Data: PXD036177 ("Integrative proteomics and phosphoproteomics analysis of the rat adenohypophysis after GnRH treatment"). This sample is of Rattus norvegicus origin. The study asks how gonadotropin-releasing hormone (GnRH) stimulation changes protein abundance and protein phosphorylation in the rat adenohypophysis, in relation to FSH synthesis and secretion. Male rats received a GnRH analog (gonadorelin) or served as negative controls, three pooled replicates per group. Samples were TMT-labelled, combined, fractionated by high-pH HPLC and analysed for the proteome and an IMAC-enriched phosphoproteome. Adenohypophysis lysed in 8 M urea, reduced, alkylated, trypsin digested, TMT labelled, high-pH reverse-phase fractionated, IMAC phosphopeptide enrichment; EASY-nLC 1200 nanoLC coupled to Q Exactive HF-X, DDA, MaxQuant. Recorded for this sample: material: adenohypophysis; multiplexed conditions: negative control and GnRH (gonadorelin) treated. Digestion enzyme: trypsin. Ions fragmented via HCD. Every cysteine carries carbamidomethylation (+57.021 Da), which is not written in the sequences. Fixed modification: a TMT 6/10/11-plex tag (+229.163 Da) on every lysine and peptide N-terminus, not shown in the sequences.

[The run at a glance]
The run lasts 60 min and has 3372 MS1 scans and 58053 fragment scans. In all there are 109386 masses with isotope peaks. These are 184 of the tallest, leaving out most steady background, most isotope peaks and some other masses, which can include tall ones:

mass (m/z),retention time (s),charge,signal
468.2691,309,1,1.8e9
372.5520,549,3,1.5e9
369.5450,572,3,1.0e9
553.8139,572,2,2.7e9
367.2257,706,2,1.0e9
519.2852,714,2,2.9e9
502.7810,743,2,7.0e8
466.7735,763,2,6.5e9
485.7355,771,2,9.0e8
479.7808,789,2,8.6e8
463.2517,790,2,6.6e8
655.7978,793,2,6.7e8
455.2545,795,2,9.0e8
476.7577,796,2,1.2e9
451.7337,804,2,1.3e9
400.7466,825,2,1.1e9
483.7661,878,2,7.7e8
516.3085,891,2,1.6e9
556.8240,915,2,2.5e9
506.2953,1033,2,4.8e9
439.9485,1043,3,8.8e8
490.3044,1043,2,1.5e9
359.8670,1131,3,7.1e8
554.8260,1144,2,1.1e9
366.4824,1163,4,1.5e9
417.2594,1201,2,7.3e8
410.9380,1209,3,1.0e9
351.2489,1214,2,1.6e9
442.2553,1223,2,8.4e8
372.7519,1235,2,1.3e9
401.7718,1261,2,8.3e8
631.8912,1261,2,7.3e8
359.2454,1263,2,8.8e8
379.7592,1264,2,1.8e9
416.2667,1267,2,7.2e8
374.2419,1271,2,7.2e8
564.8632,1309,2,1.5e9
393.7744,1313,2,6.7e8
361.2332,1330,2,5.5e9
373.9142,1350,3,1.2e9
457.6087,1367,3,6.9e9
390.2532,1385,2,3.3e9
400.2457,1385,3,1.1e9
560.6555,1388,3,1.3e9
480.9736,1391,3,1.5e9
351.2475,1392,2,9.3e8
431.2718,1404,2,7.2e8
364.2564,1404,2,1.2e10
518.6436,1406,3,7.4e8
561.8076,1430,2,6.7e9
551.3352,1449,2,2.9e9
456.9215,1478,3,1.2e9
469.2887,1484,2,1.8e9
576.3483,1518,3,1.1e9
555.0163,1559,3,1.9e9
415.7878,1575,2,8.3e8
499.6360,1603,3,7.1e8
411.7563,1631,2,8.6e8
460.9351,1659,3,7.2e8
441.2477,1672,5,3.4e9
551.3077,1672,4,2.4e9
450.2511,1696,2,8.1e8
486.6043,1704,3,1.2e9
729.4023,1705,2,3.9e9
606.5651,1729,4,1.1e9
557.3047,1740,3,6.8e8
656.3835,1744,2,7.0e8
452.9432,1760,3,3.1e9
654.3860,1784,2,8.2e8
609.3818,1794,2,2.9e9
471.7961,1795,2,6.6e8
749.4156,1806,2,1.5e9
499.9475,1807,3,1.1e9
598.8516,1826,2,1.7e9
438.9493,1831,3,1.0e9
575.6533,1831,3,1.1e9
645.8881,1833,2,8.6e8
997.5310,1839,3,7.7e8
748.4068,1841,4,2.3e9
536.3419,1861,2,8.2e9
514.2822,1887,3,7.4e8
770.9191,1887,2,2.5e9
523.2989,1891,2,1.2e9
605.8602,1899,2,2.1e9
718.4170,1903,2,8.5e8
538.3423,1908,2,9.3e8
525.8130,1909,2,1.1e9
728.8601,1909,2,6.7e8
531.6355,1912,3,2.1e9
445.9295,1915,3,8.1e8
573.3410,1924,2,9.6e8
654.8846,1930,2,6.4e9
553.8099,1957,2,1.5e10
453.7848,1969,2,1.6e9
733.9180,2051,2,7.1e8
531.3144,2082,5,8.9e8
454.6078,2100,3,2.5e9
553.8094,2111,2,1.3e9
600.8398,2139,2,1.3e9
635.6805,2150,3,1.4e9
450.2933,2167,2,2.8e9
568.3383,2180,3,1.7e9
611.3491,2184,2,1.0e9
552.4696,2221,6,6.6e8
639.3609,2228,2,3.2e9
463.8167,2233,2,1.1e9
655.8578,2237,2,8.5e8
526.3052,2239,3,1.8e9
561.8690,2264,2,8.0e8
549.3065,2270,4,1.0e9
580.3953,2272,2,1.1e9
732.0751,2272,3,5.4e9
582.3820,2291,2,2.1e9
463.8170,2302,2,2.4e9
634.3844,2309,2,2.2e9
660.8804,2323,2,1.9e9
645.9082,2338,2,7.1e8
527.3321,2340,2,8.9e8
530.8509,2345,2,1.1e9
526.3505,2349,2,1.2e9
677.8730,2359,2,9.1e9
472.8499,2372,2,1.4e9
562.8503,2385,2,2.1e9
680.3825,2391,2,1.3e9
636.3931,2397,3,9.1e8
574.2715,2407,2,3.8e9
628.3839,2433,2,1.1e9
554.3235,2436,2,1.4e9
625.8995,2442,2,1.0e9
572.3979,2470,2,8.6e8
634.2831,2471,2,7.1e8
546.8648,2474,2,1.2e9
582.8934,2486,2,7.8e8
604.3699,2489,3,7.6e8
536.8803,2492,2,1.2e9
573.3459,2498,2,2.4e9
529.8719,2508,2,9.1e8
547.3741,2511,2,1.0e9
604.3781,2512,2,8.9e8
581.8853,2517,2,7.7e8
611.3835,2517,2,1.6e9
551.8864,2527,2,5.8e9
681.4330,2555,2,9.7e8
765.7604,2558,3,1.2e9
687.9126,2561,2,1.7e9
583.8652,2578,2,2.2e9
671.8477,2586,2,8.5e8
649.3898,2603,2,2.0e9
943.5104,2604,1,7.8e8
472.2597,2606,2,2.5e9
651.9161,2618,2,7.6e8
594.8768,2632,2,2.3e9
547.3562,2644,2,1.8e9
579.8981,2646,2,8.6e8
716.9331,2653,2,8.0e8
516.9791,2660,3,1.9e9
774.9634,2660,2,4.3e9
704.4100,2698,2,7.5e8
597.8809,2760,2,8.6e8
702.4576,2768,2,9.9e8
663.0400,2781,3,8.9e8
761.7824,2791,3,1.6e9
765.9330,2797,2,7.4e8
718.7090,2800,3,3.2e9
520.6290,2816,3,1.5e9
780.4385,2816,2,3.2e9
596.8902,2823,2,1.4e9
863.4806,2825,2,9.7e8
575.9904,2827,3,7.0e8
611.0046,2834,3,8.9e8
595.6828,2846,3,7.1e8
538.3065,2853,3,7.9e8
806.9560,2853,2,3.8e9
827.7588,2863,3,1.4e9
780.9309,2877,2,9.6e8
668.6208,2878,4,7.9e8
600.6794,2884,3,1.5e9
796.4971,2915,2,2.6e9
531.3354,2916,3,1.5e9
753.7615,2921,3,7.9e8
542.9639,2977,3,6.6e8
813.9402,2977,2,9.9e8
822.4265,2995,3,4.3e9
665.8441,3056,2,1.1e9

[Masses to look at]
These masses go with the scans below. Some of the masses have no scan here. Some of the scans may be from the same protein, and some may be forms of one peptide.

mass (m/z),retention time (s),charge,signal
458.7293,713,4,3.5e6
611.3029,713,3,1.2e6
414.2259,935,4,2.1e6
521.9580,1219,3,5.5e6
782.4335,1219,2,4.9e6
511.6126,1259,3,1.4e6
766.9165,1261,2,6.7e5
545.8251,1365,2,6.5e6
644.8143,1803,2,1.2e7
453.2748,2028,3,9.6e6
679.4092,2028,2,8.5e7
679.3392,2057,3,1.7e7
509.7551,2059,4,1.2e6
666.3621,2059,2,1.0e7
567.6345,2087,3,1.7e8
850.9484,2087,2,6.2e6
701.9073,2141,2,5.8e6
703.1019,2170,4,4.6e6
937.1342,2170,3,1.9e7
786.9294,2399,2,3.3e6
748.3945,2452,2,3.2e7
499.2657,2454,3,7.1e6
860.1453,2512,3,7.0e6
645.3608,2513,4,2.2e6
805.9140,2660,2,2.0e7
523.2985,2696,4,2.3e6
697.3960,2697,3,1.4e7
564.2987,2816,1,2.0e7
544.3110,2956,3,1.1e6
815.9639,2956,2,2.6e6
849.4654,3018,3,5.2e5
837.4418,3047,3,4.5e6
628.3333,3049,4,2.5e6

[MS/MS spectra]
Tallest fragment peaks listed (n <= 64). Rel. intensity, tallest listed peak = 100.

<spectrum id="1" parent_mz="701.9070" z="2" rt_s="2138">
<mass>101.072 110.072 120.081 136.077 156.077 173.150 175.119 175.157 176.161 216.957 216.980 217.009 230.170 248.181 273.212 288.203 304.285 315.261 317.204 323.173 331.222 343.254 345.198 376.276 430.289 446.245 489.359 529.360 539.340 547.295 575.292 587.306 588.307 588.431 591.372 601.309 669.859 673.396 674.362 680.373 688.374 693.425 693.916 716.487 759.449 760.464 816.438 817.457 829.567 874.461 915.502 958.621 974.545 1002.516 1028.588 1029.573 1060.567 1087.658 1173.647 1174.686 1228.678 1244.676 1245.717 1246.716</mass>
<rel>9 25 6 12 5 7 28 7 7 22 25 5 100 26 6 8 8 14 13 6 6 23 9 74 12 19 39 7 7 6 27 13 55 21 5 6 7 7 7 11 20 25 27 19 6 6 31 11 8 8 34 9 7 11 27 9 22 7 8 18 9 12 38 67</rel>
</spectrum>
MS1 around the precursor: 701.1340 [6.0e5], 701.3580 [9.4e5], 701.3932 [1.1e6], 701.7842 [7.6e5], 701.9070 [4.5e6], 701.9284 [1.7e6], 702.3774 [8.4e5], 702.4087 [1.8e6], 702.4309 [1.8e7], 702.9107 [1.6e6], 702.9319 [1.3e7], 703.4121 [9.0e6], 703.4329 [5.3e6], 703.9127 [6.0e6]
Possible sequences:
* ISVCQGQILR (confidence 0.90)
Protein: RCG53787 (Pdcd2l, A6JA87)
Ions assigned: imm(Q) 101.07; y1 175.12; intact tag 230.17; y2 288.20; a1 315.26; b1 343.25; b2 430.29; b3 529.36; b5 817.46; b6 874.46; b7 1002.52; y9 1060.57; b9 1228.68
Apparently also in the isolation window: SEELQVIK, charge 2, m/z 702.43; its peaks: y1 376.28; b2 446.25; y2 489.36; b3 575.29; y3 588.43; b4 688.37; y4 716.49; y5 829.57; b6 915.50; b7 1028.59; y7 1087.66

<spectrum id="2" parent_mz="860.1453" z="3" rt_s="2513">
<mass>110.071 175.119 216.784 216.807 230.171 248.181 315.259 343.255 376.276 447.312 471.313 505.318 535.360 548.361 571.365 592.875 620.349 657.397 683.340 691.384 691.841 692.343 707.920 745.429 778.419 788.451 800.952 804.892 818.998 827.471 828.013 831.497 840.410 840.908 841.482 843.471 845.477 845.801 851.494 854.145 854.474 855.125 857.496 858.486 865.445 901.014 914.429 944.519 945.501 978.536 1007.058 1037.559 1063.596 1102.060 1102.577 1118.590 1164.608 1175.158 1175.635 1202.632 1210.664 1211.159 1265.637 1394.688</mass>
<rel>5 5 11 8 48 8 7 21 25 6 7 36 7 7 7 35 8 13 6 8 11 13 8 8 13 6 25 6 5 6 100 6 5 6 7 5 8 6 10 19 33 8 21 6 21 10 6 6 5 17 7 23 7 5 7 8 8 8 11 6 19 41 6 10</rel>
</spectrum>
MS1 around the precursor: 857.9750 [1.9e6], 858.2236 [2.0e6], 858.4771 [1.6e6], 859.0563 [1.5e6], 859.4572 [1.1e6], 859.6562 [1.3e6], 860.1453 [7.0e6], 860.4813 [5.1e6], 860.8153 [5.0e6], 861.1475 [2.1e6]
Possible sequences:
* LQQLKDETGELSSADEK (confidence 0.99)
Protein: Regulator of nonsense transcripts 1 (Upf1, A0A0U1RS25)
Ions assigned: intact tag 230.17; a1 315.26; b1 343.26; y1 376.28; b2 471.31; y2 505.32; b5^2 535.36; b6^2 592.88; y3 620.35; b7^2 657.40; y4 691.38; b8^2 707.92; y5 778.42; b10^2 800.95; p-H2O^3 854.15; p-NH3^3 854.47; b11^2 857.50; y6 865.45; b12^2 901.01; b13^2 944.52; y7 978.54; b15^2 1037.56; y16^2 1118.59; y9 1164.61; y10 1265.64; y11 1394.69

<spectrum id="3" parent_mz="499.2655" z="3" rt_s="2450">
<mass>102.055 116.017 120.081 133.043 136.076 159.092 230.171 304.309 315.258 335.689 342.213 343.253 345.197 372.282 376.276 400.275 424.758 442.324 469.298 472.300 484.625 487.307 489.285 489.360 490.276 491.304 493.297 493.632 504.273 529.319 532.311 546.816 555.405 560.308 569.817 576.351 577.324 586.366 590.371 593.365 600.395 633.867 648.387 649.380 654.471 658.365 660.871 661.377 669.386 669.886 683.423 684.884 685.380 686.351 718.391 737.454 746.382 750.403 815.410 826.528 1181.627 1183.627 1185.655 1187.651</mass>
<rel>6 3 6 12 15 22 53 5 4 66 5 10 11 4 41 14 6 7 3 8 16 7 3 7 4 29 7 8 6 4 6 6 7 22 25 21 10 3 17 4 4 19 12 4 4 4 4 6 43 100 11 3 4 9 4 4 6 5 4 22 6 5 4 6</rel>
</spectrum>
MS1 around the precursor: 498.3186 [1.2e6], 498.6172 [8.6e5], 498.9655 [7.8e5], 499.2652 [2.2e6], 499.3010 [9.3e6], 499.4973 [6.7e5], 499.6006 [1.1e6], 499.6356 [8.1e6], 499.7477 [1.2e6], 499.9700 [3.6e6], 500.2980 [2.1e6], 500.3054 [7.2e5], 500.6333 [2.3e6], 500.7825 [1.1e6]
Possible sequences:
* GICWCVDK (confidence 0.99)
Protein: Insulin-like growth factor-binding protein 5 (Igfbp5, P24594)
Ions assigned: imm(C(cam)) 133.04; imm(W) 159.09; intact tag 230.17; a2 372.28; y1 376.28; b2 400.28; y2 491.30; a3 532.31; b3 560.31; y3 590.37; a4 718.39; b4 746.38; y4 750.40

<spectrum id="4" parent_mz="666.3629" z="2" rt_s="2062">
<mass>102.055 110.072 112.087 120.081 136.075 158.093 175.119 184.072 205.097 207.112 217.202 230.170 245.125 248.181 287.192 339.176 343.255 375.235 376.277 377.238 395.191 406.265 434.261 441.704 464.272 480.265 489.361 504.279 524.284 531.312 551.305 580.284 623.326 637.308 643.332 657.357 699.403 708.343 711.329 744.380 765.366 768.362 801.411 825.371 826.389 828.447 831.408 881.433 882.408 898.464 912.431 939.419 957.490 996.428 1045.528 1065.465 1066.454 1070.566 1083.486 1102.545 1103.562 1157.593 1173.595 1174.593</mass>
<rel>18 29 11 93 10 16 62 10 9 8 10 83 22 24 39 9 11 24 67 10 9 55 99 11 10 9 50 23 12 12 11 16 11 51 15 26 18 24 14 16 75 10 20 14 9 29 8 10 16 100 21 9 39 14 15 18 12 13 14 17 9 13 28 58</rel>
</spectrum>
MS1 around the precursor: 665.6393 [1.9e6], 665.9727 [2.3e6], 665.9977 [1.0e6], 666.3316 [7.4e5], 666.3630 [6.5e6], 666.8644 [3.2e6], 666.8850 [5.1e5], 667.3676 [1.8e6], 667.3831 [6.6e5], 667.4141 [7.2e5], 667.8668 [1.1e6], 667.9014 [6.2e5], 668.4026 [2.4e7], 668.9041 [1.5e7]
Possible sequences:
* GFPPAEELSR (confidence 0.99)
Protein: Small G protein signaling modulator 1 (Sgsm1, A0A8I6A6E1)
Ions assigned: imm(E) 102.06; imm(R-NH3) 112.09; imm(F) 120.08; y1-NH3 158.09; y1 175.12; intact tag 230.17; y2-NH3 245.13; b1 287.19; y3 375.24; internal PPAE 395.19; a2 406.27; b2 434.26; y4 504.28; b3 531.31; p-H2O^2 657.36; b5 699.40; y7 801.41; b6 828.45; y8-NH3 881.43; y8 898.46; b7 957.49; y9 1045.53; b8 1070.57; b9 1157.59
Apparently also in the isolation window: FSSCGGGGGSFGAGGGFGSR, charge 3, m/z 665.64; its peaks: b2 464.27; b3 551.31; y6 580.28; y7 637.31; y8 708.34; b4 711.33; y9 765.37; b6 825.37; y10 912.43; b8 939.42

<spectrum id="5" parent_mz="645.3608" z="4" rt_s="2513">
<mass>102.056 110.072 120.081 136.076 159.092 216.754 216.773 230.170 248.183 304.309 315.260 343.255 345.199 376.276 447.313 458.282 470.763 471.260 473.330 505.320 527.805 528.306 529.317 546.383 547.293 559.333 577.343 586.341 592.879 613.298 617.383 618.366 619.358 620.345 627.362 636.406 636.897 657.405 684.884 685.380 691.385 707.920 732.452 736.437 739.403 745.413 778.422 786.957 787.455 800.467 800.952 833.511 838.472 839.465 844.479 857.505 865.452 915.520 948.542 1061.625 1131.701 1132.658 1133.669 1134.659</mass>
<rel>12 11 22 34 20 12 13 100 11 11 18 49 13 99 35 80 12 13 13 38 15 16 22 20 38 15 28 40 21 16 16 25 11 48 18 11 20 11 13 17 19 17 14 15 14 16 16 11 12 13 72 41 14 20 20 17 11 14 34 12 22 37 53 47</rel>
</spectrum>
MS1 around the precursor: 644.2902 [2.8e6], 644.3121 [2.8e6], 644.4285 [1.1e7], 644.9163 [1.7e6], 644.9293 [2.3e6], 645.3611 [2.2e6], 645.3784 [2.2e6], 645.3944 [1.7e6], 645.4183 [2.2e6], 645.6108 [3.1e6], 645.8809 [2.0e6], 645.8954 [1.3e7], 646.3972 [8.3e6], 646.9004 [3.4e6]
Same neutral mass as scan 2, at another charge and at about the same time. Shared peaks include that scan's b10^2, b11^2, y1, y2, y3, y4, y5 and y6.
Possible sequences:
* LQQLKDETGELSSADEK (confidence 0.99)
Protein: Regulator of nonsense transcripts 1 (Upf1, A0A0U1RS25)
Ions assigned: imm(E) 102.06; intact tag 230.17; a1 315.26; b1 343.26; y1 376.28; y2 505.32; b6^2 592.88; y3 620.35; b7^2 657.41; y4 691.39; b8^2 707.92; b9^2 736.44; y5 778.42; b10^2 800.95; b11^2 857.51; y6 865.45

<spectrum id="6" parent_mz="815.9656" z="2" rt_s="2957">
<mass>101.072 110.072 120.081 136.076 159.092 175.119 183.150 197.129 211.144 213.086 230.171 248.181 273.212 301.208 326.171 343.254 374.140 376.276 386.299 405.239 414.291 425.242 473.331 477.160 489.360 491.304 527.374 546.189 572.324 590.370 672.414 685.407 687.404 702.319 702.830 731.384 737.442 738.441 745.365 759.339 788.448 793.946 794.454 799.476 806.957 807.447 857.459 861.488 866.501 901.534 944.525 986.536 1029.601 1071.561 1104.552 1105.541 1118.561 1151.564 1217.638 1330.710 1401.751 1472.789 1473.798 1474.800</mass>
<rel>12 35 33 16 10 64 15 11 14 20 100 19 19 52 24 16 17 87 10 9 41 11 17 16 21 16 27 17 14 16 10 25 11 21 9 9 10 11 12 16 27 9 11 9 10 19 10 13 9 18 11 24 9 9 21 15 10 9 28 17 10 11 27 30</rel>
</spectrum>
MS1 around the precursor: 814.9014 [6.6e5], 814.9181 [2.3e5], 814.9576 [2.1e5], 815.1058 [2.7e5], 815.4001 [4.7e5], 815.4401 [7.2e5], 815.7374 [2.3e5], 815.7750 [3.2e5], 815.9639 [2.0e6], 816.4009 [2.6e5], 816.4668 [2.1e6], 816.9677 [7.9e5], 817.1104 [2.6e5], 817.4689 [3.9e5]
Possible sequences:
* AILCTIQNLAER (confidence 0.99)
Protein: Midasin (Mdn1, A0A0G2K9L9)
Ions assigned: imm(Q) 101.07; y1 175.12; intact tag 230.17; a1 273.21; b1 301.21; a2 386.30; b2 414.29; b3 527.37; b4 687.40; b5 788.45; p-H2O^2 806.96; p-NH3^2 807.45; b6 901.53; y8 944.53; b7 1029.60; y9 1104.55; y10 1217.64; y11 1330.71

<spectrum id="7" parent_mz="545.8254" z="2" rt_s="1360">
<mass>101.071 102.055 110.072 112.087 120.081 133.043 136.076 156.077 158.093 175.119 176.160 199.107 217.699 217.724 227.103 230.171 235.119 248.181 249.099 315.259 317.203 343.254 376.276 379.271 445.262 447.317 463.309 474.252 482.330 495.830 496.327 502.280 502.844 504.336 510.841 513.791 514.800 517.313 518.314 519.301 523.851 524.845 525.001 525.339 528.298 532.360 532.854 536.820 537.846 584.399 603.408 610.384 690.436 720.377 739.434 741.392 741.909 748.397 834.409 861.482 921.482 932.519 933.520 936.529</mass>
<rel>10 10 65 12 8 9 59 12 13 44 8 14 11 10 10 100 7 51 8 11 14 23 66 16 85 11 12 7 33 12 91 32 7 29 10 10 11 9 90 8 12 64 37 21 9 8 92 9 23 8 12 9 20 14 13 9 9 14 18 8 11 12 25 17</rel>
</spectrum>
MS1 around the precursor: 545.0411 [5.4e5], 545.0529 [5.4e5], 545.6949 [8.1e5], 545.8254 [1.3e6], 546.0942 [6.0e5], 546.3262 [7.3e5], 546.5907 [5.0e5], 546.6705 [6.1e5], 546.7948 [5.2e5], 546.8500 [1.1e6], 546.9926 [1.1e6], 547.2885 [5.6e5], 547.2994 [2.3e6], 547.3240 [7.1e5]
Possible sequences: unknown

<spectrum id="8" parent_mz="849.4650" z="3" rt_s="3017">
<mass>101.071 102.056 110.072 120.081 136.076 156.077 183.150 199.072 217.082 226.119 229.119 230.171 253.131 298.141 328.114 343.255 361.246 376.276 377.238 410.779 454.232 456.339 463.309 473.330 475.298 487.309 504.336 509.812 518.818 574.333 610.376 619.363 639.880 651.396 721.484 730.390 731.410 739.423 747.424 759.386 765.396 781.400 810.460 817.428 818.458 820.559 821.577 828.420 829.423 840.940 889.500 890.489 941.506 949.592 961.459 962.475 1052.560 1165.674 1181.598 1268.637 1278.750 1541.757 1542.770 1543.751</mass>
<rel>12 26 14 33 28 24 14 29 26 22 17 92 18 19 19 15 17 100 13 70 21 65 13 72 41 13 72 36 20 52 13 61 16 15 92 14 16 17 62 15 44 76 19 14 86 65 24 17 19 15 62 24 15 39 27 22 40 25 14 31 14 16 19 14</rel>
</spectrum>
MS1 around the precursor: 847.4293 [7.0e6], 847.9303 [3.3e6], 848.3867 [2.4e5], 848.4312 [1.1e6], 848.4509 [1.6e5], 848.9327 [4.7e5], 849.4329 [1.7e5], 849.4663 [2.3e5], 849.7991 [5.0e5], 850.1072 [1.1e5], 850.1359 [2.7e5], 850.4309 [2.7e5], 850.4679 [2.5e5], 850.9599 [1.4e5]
Possible sequences: none found

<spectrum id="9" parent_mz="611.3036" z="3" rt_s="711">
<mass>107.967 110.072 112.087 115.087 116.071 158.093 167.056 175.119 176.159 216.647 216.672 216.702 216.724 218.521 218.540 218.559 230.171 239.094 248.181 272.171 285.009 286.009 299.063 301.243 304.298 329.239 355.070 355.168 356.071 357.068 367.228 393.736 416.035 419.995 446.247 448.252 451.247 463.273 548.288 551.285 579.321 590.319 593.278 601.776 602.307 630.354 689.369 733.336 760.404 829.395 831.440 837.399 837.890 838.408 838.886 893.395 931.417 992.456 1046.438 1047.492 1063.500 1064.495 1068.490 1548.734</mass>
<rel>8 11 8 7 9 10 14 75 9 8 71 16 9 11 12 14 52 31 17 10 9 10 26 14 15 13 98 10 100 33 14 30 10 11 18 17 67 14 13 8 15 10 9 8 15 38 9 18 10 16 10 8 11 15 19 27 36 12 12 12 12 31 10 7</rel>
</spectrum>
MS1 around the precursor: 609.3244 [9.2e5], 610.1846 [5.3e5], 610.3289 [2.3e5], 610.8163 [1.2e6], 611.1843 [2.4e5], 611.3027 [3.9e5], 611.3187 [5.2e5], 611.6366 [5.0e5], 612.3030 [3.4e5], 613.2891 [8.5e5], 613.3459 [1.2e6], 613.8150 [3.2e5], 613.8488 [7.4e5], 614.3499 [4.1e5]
Possible sequences:
* HSSGSMDDRPSISAR (confidence 0.90)
Protein: Small G protein signaling modulator 1 (Sgsm1, A0A8I6A6E1)
Ions assigned: imm(H) 110.07; imm(R-NH3) 112.09; y1-NH3 158.09; y1 175.12; intact tag 230.17; b1 367.23; y7^2 393.74; y8^2 451.25; b9^2 601.78; y6 630.35; y14^2 733.34; b14^2 829.40; b7 931.42; b8 1046.44

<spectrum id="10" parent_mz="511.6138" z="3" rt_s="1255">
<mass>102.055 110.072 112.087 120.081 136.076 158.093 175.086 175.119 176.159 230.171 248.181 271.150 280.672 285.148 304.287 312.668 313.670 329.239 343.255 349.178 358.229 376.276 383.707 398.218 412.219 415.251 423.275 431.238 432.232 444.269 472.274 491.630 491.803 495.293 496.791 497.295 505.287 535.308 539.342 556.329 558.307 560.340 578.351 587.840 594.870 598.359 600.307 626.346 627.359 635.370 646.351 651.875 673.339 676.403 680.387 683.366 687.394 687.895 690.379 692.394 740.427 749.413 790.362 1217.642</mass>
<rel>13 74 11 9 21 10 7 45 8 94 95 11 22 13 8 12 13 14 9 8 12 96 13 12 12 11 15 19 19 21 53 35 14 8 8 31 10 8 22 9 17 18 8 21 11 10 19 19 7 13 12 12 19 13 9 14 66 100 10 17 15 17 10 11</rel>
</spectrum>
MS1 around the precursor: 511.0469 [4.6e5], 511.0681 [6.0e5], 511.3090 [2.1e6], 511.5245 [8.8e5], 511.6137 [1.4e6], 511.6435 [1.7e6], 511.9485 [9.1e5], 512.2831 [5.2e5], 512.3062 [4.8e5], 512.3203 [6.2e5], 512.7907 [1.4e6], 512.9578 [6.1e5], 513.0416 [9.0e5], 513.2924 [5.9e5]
Possible sequences:
* GGAGPGGTGGGW[Oxidation]K (confidence 0.90)
Protein: Golgi apparatus protein 1 (Glg1, Q62638)
Ions assigned: intact tag 230.17; y1 376.28; b3 415.25; b4 472.27; y2-H2O 560.34; y2 578.35; b6 626.35; y3 635.37; b7 683.37; y4 692.39; y5 749.41

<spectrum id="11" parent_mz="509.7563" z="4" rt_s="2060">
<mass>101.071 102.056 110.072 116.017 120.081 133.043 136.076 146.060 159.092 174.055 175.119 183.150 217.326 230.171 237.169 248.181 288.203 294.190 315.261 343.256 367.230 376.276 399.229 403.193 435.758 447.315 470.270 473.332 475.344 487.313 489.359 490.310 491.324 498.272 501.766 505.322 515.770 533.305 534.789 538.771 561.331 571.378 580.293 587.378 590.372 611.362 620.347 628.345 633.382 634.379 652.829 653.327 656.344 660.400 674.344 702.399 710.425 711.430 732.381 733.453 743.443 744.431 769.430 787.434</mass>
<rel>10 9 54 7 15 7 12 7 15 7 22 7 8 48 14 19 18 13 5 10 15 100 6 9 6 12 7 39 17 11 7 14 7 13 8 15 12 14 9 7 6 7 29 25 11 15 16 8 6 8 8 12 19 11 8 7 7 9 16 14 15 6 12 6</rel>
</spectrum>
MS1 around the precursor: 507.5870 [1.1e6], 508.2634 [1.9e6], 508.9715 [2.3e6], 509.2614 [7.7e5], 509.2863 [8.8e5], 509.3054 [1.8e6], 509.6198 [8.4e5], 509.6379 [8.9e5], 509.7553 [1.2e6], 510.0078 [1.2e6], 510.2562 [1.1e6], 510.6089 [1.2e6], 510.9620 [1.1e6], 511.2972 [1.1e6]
Possible sequences:
* LGSFVHCEPCDEK (confidence 0.99)
Protein: Insulin-like growth factor-binding protein 5 (Igfbp5, P24594)
Ions assigned: imm(E) 102.06; imm(H) 110.07; imm(F) 120.08; imm(C(cam)) 133.04; intact tag 230.17; a1 315.26; b1 343.26; y1 376.28; b6^2 435.76; b3 487.31; y2 505.32; b7^2 515.77; b8^2 580.29; y3 620.35; b4 634.38; b5 733.45

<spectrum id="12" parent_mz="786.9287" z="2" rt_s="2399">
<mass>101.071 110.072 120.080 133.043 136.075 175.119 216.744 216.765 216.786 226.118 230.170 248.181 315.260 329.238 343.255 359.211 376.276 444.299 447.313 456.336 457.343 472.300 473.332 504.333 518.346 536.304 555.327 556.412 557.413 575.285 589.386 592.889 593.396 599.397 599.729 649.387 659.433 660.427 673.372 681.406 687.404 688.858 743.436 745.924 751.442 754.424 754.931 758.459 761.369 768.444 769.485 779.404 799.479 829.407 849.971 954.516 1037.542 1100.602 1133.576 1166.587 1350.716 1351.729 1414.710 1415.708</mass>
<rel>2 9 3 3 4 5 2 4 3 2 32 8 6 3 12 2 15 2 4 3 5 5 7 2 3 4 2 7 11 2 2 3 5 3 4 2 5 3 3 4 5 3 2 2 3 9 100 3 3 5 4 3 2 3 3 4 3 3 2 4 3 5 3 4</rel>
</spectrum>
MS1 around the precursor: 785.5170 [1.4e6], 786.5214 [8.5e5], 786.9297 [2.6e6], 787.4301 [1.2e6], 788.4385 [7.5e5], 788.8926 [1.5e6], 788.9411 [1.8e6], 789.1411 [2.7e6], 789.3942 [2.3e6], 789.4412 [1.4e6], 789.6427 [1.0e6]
Possible sequences:
* IEM[Oxidation]WSYAAK (confidence 0.99)
Protein: Golgi apparatus protein 1 (Glg1, Q62638)
Ions assigned: imm(Y) 136.08; intact tag 230.17; a1 315.26; b1 343.26; y1 376.28; a2 444.30; y2 447.31; b2 472.30; y3 518.35; y4 681.41; p-CH4SO^2 754.93; y5 768.44; y6 954.52; b8-CH4SO 1133.58

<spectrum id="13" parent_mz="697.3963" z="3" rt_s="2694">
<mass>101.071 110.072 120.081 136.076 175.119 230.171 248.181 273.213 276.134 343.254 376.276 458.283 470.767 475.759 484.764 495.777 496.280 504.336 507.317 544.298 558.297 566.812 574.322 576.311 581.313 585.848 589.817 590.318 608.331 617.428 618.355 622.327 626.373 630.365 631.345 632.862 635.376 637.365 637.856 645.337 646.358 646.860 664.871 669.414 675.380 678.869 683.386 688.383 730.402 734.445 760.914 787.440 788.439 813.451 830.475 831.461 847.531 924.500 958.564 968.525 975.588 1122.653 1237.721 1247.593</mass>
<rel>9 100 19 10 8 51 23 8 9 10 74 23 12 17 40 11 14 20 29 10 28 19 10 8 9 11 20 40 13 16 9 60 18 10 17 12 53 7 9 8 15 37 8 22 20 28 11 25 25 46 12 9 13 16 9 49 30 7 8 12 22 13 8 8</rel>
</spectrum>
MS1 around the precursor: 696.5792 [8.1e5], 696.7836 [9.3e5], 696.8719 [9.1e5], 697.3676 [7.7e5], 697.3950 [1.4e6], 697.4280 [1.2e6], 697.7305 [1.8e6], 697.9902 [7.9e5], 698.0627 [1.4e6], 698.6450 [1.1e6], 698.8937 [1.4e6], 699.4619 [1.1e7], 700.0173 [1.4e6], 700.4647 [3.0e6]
Possible sequences:
* CAIGVTHFQLVQMK (confidence 0.99)
Protein: Golgi apparatus protein 1 (Glg1, Q62638)
Ions assigned: imm(Q) 101.07; imm(H) 110.07; imm(F) 120.08; intact tag 230.17; internal FQ 276.13; y1 376.28; b7-H2O^2 475.76; b7^2 484.76; y2 507.32; b8^2 558.30; b3 574.32; y3-NH3 618.36; b9^2 622.33; y8^2 630.37; b4 631.35; y3 635.38; b10^2 678.87; y4 734.45; b6-H2O 813.45; b6 831.46; y5 847.53; y6-NH3 958.56; b7 968.53; y6 975.59; y7 1122.65

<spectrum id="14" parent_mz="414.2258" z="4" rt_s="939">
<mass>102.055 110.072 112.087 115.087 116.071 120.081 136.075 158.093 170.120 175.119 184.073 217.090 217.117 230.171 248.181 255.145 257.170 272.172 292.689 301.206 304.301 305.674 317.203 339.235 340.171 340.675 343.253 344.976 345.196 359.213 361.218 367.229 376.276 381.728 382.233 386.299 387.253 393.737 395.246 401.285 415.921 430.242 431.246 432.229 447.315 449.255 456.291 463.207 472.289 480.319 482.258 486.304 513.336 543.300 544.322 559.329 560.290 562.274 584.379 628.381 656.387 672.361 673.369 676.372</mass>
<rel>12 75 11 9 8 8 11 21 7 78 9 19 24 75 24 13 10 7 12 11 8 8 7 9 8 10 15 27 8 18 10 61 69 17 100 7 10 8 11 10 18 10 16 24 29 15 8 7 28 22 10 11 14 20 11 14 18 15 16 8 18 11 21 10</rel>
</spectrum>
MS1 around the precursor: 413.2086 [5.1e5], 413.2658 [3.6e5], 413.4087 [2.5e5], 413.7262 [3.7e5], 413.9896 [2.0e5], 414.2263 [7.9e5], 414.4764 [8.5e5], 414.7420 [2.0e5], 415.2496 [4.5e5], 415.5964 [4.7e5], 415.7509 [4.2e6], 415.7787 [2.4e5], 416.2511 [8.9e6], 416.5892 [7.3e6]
Possible sequences:
* SDQLEMHHAK (confidence 0.99)
Protein: Ccdc186 (Ccdc186, A0ABZ3NNW6)
Ions assigned: imm(E) 102.06; imm(H) 110.07; intact tag 230.17; y3^2 292.69; b1 317.20; y4^2 361.22; y1 376.28; b2 432.23; y2 447.32; y6-H2O^2 482.26; b3 560.29; y3 584.38; b4 673.37

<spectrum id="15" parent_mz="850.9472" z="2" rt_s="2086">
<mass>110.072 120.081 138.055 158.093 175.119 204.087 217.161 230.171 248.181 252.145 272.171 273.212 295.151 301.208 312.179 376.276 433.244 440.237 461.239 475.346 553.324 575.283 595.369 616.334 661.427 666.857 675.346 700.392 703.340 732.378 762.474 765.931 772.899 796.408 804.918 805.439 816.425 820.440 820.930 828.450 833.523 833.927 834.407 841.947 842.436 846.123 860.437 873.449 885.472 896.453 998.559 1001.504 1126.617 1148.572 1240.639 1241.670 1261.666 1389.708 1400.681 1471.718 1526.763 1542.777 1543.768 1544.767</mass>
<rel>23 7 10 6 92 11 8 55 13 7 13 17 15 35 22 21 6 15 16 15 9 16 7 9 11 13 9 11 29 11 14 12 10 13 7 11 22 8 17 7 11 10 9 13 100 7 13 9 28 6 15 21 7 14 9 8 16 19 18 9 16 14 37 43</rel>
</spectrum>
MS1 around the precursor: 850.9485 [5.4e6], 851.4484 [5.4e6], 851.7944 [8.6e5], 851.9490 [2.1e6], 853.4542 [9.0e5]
Possible sequences:
* ACNQLGQFLQHR (confidence 0.99)
Protein: AP-2 complex subunit alpha-2 (Ap2a2, P18484)
Ions assigned: imm(H) 110.07; imm(F) 120.08; y1-NH3 158.09; y1 175.12; intact tag 230.17; a1 273.21; y2-NH3 295.15; b1 301.21; y2 312.18; a2 433.24; y3 440.24; b2 461.24; y4 553.32; b3 575.28; a4 675.35; y5 700.39; b4 703.34; b5 816.43; y6 828.45; p-H2O^2 841.95; p-NH3^2 842.44; b6 873.45; y7 885.47; y8 998.56; b7 1001.50; y9 1126.62; b8 1148.57; b9 1261.67; b10 1389.71; y11 1400.68; b11 1526.76

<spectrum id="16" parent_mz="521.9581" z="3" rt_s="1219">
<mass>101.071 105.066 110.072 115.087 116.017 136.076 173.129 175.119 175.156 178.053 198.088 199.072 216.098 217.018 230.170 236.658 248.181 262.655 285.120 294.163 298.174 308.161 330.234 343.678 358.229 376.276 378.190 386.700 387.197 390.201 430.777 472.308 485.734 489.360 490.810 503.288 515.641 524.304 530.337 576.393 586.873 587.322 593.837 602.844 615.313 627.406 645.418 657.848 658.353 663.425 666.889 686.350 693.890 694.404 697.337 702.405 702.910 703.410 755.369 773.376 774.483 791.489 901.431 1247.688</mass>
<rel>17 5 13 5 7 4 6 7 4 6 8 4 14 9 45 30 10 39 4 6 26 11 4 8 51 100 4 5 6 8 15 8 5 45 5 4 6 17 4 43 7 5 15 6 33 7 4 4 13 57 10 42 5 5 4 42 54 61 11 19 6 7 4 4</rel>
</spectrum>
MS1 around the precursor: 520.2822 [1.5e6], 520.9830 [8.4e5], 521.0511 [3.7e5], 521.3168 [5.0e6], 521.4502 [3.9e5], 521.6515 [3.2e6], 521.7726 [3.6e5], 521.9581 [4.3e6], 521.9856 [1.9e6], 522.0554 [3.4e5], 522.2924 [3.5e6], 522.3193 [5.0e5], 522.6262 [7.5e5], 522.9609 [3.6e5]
Possible sequences:
* QPCASQSSLK (confidence 0.99)
Protein: Regulator of nonsense transcripts 1 (Upf1, A0A0U1RS25)
Ions assigned: imm(Q) 101.07; internal SQ-H2O 198.09; internal SQ 216.10; intact tag 230.17; a1 330.23; b1 358.23; y1 376.28; y2 489.36; y3 576.39; a3 587.32; b3 615.31; y4-H2O 645.42; a4 658.35; y4 663.43; b4 686.35; b5-H2O 755.37; b5 773.38; y5 791.49

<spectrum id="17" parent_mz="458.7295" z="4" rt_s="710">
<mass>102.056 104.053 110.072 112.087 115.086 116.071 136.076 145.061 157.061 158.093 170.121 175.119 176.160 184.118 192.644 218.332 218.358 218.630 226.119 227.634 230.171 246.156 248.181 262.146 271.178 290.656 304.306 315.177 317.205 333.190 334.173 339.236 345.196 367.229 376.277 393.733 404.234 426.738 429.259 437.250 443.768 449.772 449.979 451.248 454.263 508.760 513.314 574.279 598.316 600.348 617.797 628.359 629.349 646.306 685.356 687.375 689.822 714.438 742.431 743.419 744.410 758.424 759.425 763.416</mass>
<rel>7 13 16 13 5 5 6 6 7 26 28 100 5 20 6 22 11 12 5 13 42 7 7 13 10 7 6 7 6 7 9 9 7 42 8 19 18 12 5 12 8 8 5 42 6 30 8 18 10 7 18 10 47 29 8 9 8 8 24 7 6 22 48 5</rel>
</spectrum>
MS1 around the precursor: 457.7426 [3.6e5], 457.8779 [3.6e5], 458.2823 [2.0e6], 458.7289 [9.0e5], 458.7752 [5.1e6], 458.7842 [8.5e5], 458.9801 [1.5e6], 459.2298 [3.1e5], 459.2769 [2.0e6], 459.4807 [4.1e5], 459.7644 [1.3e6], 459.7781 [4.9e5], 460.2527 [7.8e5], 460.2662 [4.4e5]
The same neutral mass as scan 9, at another charge and at about the same time. The peaks in common include scan 9's b1, y1, y7^2 and y8^2.
Possible sequences:
* HSSGSMDDRPSISAR (confidence 0.99)
Protein: Small G protein signaling modulator 1 (Sgsm1, A0A8I6A6E1)
Ions assigned: imm(M) 104.05; imm(H) 110.07; imm(R-NH3) 112.09; internal SG 145.06; y1-NH3 158.09; y1 175.12; b1^2 184.12; b2-H2O^2 218.63; b2^2 227.63; intact tag 230.17; y2 246.16; b3-H2O^2 262.15; b4-H2O^2 290.66; y3-H2O 315.18; y3 333.19; b5-H2O^2 334.17; a1 339.24; b1 367.23; y7^2 393.73; y8^2 451.25; b2 454.26; y9^2 508.76; y10^2 574.28; b4 598.32; y11^2 617.80; y12^2 646.31; b5 685.36; y13^2 689.82

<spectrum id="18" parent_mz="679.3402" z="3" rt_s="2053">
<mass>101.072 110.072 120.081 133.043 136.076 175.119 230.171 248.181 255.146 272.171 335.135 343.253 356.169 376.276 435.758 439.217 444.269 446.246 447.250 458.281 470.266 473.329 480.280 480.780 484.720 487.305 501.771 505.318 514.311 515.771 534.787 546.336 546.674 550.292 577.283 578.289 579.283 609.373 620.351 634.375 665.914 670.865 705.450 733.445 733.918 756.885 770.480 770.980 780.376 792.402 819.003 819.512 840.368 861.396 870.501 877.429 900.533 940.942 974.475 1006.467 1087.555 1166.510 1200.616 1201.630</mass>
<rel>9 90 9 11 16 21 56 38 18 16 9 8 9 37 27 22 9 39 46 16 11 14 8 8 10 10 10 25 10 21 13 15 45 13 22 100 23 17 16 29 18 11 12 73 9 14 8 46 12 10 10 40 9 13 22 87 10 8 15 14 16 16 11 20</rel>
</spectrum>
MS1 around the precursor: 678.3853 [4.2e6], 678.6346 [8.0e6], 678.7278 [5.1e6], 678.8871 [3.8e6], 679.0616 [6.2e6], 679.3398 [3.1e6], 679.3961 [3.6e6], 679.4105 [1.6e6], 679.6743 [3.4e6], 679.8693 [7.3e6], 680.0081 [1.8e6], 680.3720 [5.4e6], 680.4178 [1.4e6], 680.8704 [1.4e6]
Same neutral mass as scan 11, at another charge and at about the same time. Shared peaks include scan 11's b3, b4, b5, b6^2, b7^2, y1, y2 and y3.
Possible sequences:
* LGSFVHCEPCDEK (confidence 0.99)
Protein: Insulin-like growth factor-binding protein 5 (Igfbp5, P24594)
Ions assigned: imm(H) 110.07; imm(F) 120.08; imm(C(cam)) 133.04; intact tag 230.17; b1 343.25; y1 376.28; b6^2 435.76; y5^2 439.22; b3 487.31; y2 505.32; b7^2 515.77; y3 620.35; b4 634.38; a5 705.45; b5 733.45; y4 780.38; b6 870.50; y5 877.43; y6 1006.47; y7 1166.51

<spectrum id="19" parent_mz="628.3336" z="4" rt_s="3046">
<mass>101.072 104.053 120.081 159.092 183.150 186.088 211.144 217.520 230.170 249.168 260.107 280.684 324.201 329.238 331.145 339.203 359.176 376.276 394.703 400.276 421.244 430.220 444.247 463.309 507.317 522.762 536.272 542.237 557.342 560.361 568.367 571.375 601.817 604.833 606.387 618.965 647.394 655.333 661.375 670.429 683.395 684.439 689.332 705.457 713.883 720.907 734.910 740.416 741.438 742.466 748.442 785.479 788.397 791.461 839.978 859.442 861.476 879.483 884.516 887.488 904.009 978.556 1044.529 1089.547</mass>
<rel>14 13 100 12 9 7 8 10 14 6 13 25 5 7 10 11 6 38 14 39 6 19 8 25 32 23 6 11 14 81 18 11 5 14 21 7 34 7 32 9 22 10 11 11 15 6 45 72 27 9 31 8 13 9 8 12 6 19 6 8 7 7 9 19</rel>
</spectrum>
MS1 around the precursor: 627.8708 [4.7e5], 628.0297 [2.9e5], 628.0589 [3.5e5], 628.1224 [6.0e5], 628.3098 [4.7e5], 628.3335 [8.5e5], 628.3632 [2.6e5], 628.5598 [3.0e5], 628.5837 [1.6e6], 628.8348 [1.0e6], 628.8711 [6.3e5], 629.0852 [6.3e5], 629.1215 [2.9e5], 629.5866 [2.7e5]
Possible sequences:
* VAPADGFSDLAMQVMTSPSK (confidence 0.99)
Protein: Golgi apparatus protein 1 (Glg1, Q62638)
Ions assigned: imm(Q) 101.07; imm(M) 104.05; imm(F) 120.08; intact tag 230.17; internal MQ 260.11; y3^2 280.68; y4^2 324.20; b1 329.24; internal AMQ 331.15; internal MQV 359.18; y1 376.28; b2 400.28; y2 463.31; y3 560.36; b4 568.37; y4 647.39; b5 683.40; b6 740.42; y5 748.44; y6-H2O 861.48; y6 879.48; b7 887.49; y7 978.56; b9 1089.55

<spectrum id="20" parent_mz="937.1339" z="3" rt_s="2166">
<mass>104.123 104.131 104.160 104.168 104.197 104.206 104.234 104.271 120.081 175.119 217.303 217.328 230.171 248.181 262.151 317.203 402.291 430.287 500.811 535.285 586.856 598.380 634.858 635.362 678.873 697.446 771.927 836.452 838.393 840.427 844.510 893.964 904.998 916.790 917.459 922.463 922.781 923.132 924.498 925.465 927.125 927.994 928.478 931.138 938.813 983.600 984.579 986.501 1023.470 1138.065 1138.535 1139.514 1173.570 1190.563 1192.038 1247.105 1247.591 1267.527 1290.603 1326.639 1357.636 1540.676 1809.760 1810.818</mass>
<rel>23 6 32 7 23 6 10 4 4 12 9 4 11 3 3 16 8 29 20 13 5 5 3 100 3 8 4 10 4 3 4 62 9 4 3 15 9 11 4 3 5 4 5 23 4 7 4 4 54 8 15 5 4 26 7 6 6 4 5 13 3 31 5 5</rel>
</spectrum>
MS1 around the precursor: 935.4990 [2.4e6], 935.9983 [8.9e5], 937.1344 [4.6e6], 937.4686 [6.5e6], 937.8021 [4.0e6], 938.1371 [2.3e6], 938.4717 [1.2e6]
Possible sequences:
* SLPAVFRPGDSSVEDGQSSEATTSR (confidence 0.99)
Protein: Small G protein signaling modulator 1 (Sgsm1, A0A8I6A6E1)
Ions assigned: imm(F) 120.08; y1 175.12; intact tag 230.17; y2 262.15; b1 317.20; a2 402.29; b2 430.29; b7^2 500.81; y5 535.29; b4 598.38; b10^2 635.36; b11^2 678.87; b5 697.45; b13^2 771.93; b14^2 836.45; y8 838.39; b6 844.51; b15^2 893.96; b16^2 922.46; p-H2O^3 931.14; b7-NH3 983.60; b17^2 986.50; y10 1023.47; b20^2 1138.07; b21^2 1173.57; y23^2 1190.56; y24^2 1247.11; y12 1267.53; y15 1540.68; y18 1809.76

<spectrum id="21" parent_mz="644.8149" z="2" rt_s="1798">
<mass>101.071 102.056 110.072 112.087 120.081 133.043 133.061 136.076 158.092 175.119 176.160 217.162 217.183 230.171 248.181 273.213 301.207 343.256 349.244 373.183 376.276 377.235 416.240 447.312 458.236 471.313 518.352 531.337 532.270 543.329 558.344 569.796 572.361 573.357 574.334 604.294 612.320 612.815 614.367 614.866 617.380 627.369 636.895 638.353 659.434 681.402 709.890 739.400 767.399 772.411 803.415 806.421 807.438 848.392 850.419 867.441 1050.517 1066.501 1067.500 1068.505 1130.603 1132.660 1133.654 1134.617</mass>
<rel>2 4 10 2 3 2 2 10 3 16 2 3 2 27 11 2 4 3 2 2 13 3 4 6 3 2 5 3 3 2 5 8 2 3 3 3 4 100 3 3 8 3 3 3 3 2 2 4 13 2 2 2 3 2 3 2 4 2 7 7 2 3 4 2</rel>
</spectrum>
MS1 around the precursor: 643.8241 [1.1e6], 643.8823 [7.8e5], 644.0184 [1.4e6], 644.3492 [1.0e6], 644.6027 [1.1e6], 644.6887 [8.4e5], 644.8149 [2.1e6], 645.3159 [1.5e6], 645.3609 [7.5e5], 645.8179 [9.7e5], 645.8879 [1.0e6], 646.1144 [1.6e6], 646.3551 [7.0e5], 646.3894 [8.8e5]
Possible sequences:
* FFNEM[Oxidation]AER (confidence 0.90)
Protein: Small G protein signaling modulator 1 (Sgsm1, A0A8I6A6E1)
Ions assigned: imm(E) 102.06; imm(R-NH3) 112.09; imm(F) 120.08; y1-NH3 158.09; y1 175.12; intact tag 230.17; a1 349.24; b1 377.24; y4-CH4SO 458.24; p-CH4SO^2 612.82; b3 638.35; a4 739.40; b4 767.40; y7-CH4SO 848.39

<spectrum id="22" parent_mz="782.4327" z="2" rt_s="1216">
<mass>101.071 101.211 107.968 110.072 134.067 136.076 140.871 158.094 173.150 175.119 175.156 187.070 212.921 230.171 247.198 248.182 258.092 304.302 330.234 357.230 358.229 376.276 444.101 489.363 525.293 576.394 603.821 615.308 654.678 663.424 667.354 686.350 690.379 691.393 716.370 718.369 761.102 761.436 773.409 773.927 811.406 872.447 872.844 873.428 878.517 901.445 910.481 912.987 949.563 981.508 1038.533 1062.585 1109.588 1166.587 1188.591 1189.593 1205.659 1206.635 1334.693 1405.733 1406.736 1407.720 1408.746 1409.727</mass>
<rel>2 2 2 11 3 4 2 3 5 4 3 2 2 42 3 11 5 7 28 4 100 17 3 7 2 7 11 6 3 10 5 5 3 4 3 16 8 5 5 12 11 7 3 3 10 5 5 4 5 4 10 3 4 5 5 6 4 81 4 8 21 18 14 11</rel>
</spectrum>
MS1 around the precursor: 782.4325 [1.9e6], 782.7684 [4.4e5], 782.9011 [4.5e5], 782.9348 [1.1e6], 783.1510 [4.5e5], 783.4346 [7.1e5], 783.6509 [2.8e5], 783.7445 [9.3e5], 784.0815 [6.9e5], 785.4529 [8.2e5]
Same neutral mass as scan 16, at another charge and at about the same time. The peaks in common include scan 16's b1, b3, b4, y1, y2, y3 and y4.
Possible sequences:
* QPCASQSSLK (confidence 0.99)
Protein: Regulator of nonsense transcripts 1 (Upf1, A0A0U1RS25)
Ions assigned: imm(Q) 101.07; intact tag 230.17; internal PC 258.09; a1 330.23; b1 358.23; y1 376.28; y2 489.36; y3 576.39; y9^2 603.82; b3 615.31; y4 663.42; b4 686.35; p-NH3^2 773.93; y6 878.52; b6 901.45; y7 949.56; y8 1109.59; b9 1188.59; b9 M+1 1189.59; y9 1206.64

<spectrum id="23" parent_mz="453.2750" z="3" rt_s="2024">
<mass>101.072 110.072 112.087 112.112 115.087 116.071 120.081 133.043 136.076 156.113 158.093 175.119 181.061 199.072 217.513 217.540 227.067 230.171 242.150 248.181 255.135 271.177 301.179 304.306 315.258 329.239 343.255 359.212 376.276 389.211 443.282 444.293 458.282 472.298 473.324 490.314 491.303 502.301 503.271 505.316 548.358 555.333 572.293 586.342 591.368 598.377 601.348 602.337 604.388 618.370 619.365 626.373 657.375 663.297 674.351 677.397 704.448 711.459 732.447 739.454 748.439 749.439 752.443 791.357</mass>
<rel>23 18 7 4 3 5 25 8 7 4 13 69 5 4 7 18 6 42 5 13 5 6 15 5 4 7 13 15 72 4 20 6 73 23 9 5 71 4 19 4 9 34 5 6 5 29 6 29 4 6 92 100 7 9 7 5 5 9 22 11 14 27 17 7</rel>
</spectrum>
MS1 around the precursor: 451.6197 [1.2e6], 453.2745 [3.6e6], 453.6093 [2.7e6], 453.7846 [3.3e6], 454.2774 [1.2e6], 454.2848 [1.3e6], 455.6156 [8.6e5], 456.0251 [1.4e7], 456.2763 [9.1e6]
Possible sequences:
* LDPALQDK (confidence 0.99)
Protein: Golgi apparatus protein 1 (Glg1, Q62638)
Ions assigned: imm(Q) 101.07; intact tag 230.17; internal LQ 242.15; y3-H2O^2 301.18; a1 315.26; b1 343.26; y1 376.28; b2 458.28; y2 491.30; b3 555.33; a4 598.38; y3-H2O 601.35; y3-NH3 602.34; y3 619.37; b4 626.37; a5 711.46; y4 732.45; b5 739.45

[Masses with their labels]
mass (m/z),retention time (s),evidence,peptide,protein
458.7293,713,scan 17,HSSGSMDDRPSISAR,Sgsm1
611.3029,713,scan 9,HSSGSMDDRPSISAR,Sgsm1
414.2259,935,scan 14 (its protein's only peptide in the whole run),SDQLEMHHAK,Ccdc186 (rests on one peptide)
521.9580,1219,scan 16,QPCASQSSLK,Upf1
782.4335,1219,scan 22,QPCASQSSLK,Upf1
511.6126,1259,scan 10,GGAGPGGTGGGW[Oxidation]K,Glg1
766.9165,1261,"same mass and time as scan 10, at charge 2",GGAGPGGTGGGW[Oxidation]K,Glg1
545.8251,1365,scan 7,no label,-
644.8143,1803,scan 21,FFNEM[Oxidation]AER,Sgsm1
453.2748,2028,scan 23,LDPALQDK,Glg1
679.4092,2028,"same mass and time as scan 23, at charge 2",LDPALQDK,Glg1
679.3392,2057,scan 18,LGSFVHCEPCDEK,Igfbp5
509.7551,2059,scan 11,LGSFVHCEPCDEK,Igfbp5
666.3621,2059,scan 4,GFPPAEELSR,Sgsm1
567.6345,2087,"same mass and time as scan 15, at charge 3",ACNQLGQFLQHR,Ap2a2
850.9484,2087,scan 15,ACNQLGQFLQHR,Ap2a2
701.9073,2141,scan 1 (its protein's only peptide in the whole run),ISVCQGQILR,Pdcd2l (rests on one peptide)
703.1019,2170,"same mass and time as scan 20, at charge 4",SLPAVFRPGDSSVEDGQSSEATTSR,Sgsm1
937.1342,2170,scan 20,SLPAVFRPGDSSVEDGQSSEATTSR,Sgsm1
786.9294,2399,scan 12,IEM[Oxidation]WSYAAK,Glg1
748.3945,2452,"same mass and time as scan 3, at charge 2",GICWCVDK,Igfbp5
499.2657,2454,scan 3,GICWCVDK,Igfbp5
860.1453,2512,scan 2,LQQLKDETGELSSADEK,Upf1
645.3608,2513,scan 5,LQQLKDETGELSSADEK,Upf1
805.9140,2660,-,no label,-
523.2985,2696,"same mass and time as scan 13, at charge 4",CAIGVTHFQLVQMK,Glg1
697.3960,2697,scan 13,CAIGVTHFQLVQMK,Glg1
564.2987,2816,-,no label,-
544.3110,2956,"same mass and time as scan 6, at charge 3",AILCTIQNLAER,Mdn1
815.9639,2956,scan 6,AILCTIQNLAER,Mdn1
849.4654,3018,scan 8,no label,-
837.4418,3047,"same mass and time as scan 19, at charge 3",VAPADGFSDLAMQVMTSPSK,Glg1
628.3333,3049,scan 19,VAPADGFSDLAMQVMTSPSK,Glg1

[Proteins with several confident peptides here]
- Scans 2, 5, 16 and 22: 2 peptides of Regulator of nonsense transcripts 1 (Upf1, A0A0U1RS25). These scans cover residues 206-215 and 583-599 of its 1124 residues.
- Scans 3, 11 and 18: 2 peptides of Insulin-like growth factor-binding protein 5 (Igfbp5, P24594). These scans cover residues 20-32 and 238-245 of its 271 residues.
- Scans 4, 9, 17, 20 and 21: 4 peptides of Small G protein signaling modulator 1 (Sgsm1, A0A8I6A6E1). These scans cover residues 80-89, 228-242, 799-823 and 1117-1124 of its 1148 residues.
- Scans 10, 12, 13, 19 and 23: 5 peptides of Golgi apparatus protein 1 (Glg1, Q62638). These scans cover residues 91-103, 623-630, 726-739 and 1108-1136 of its 1171 residues.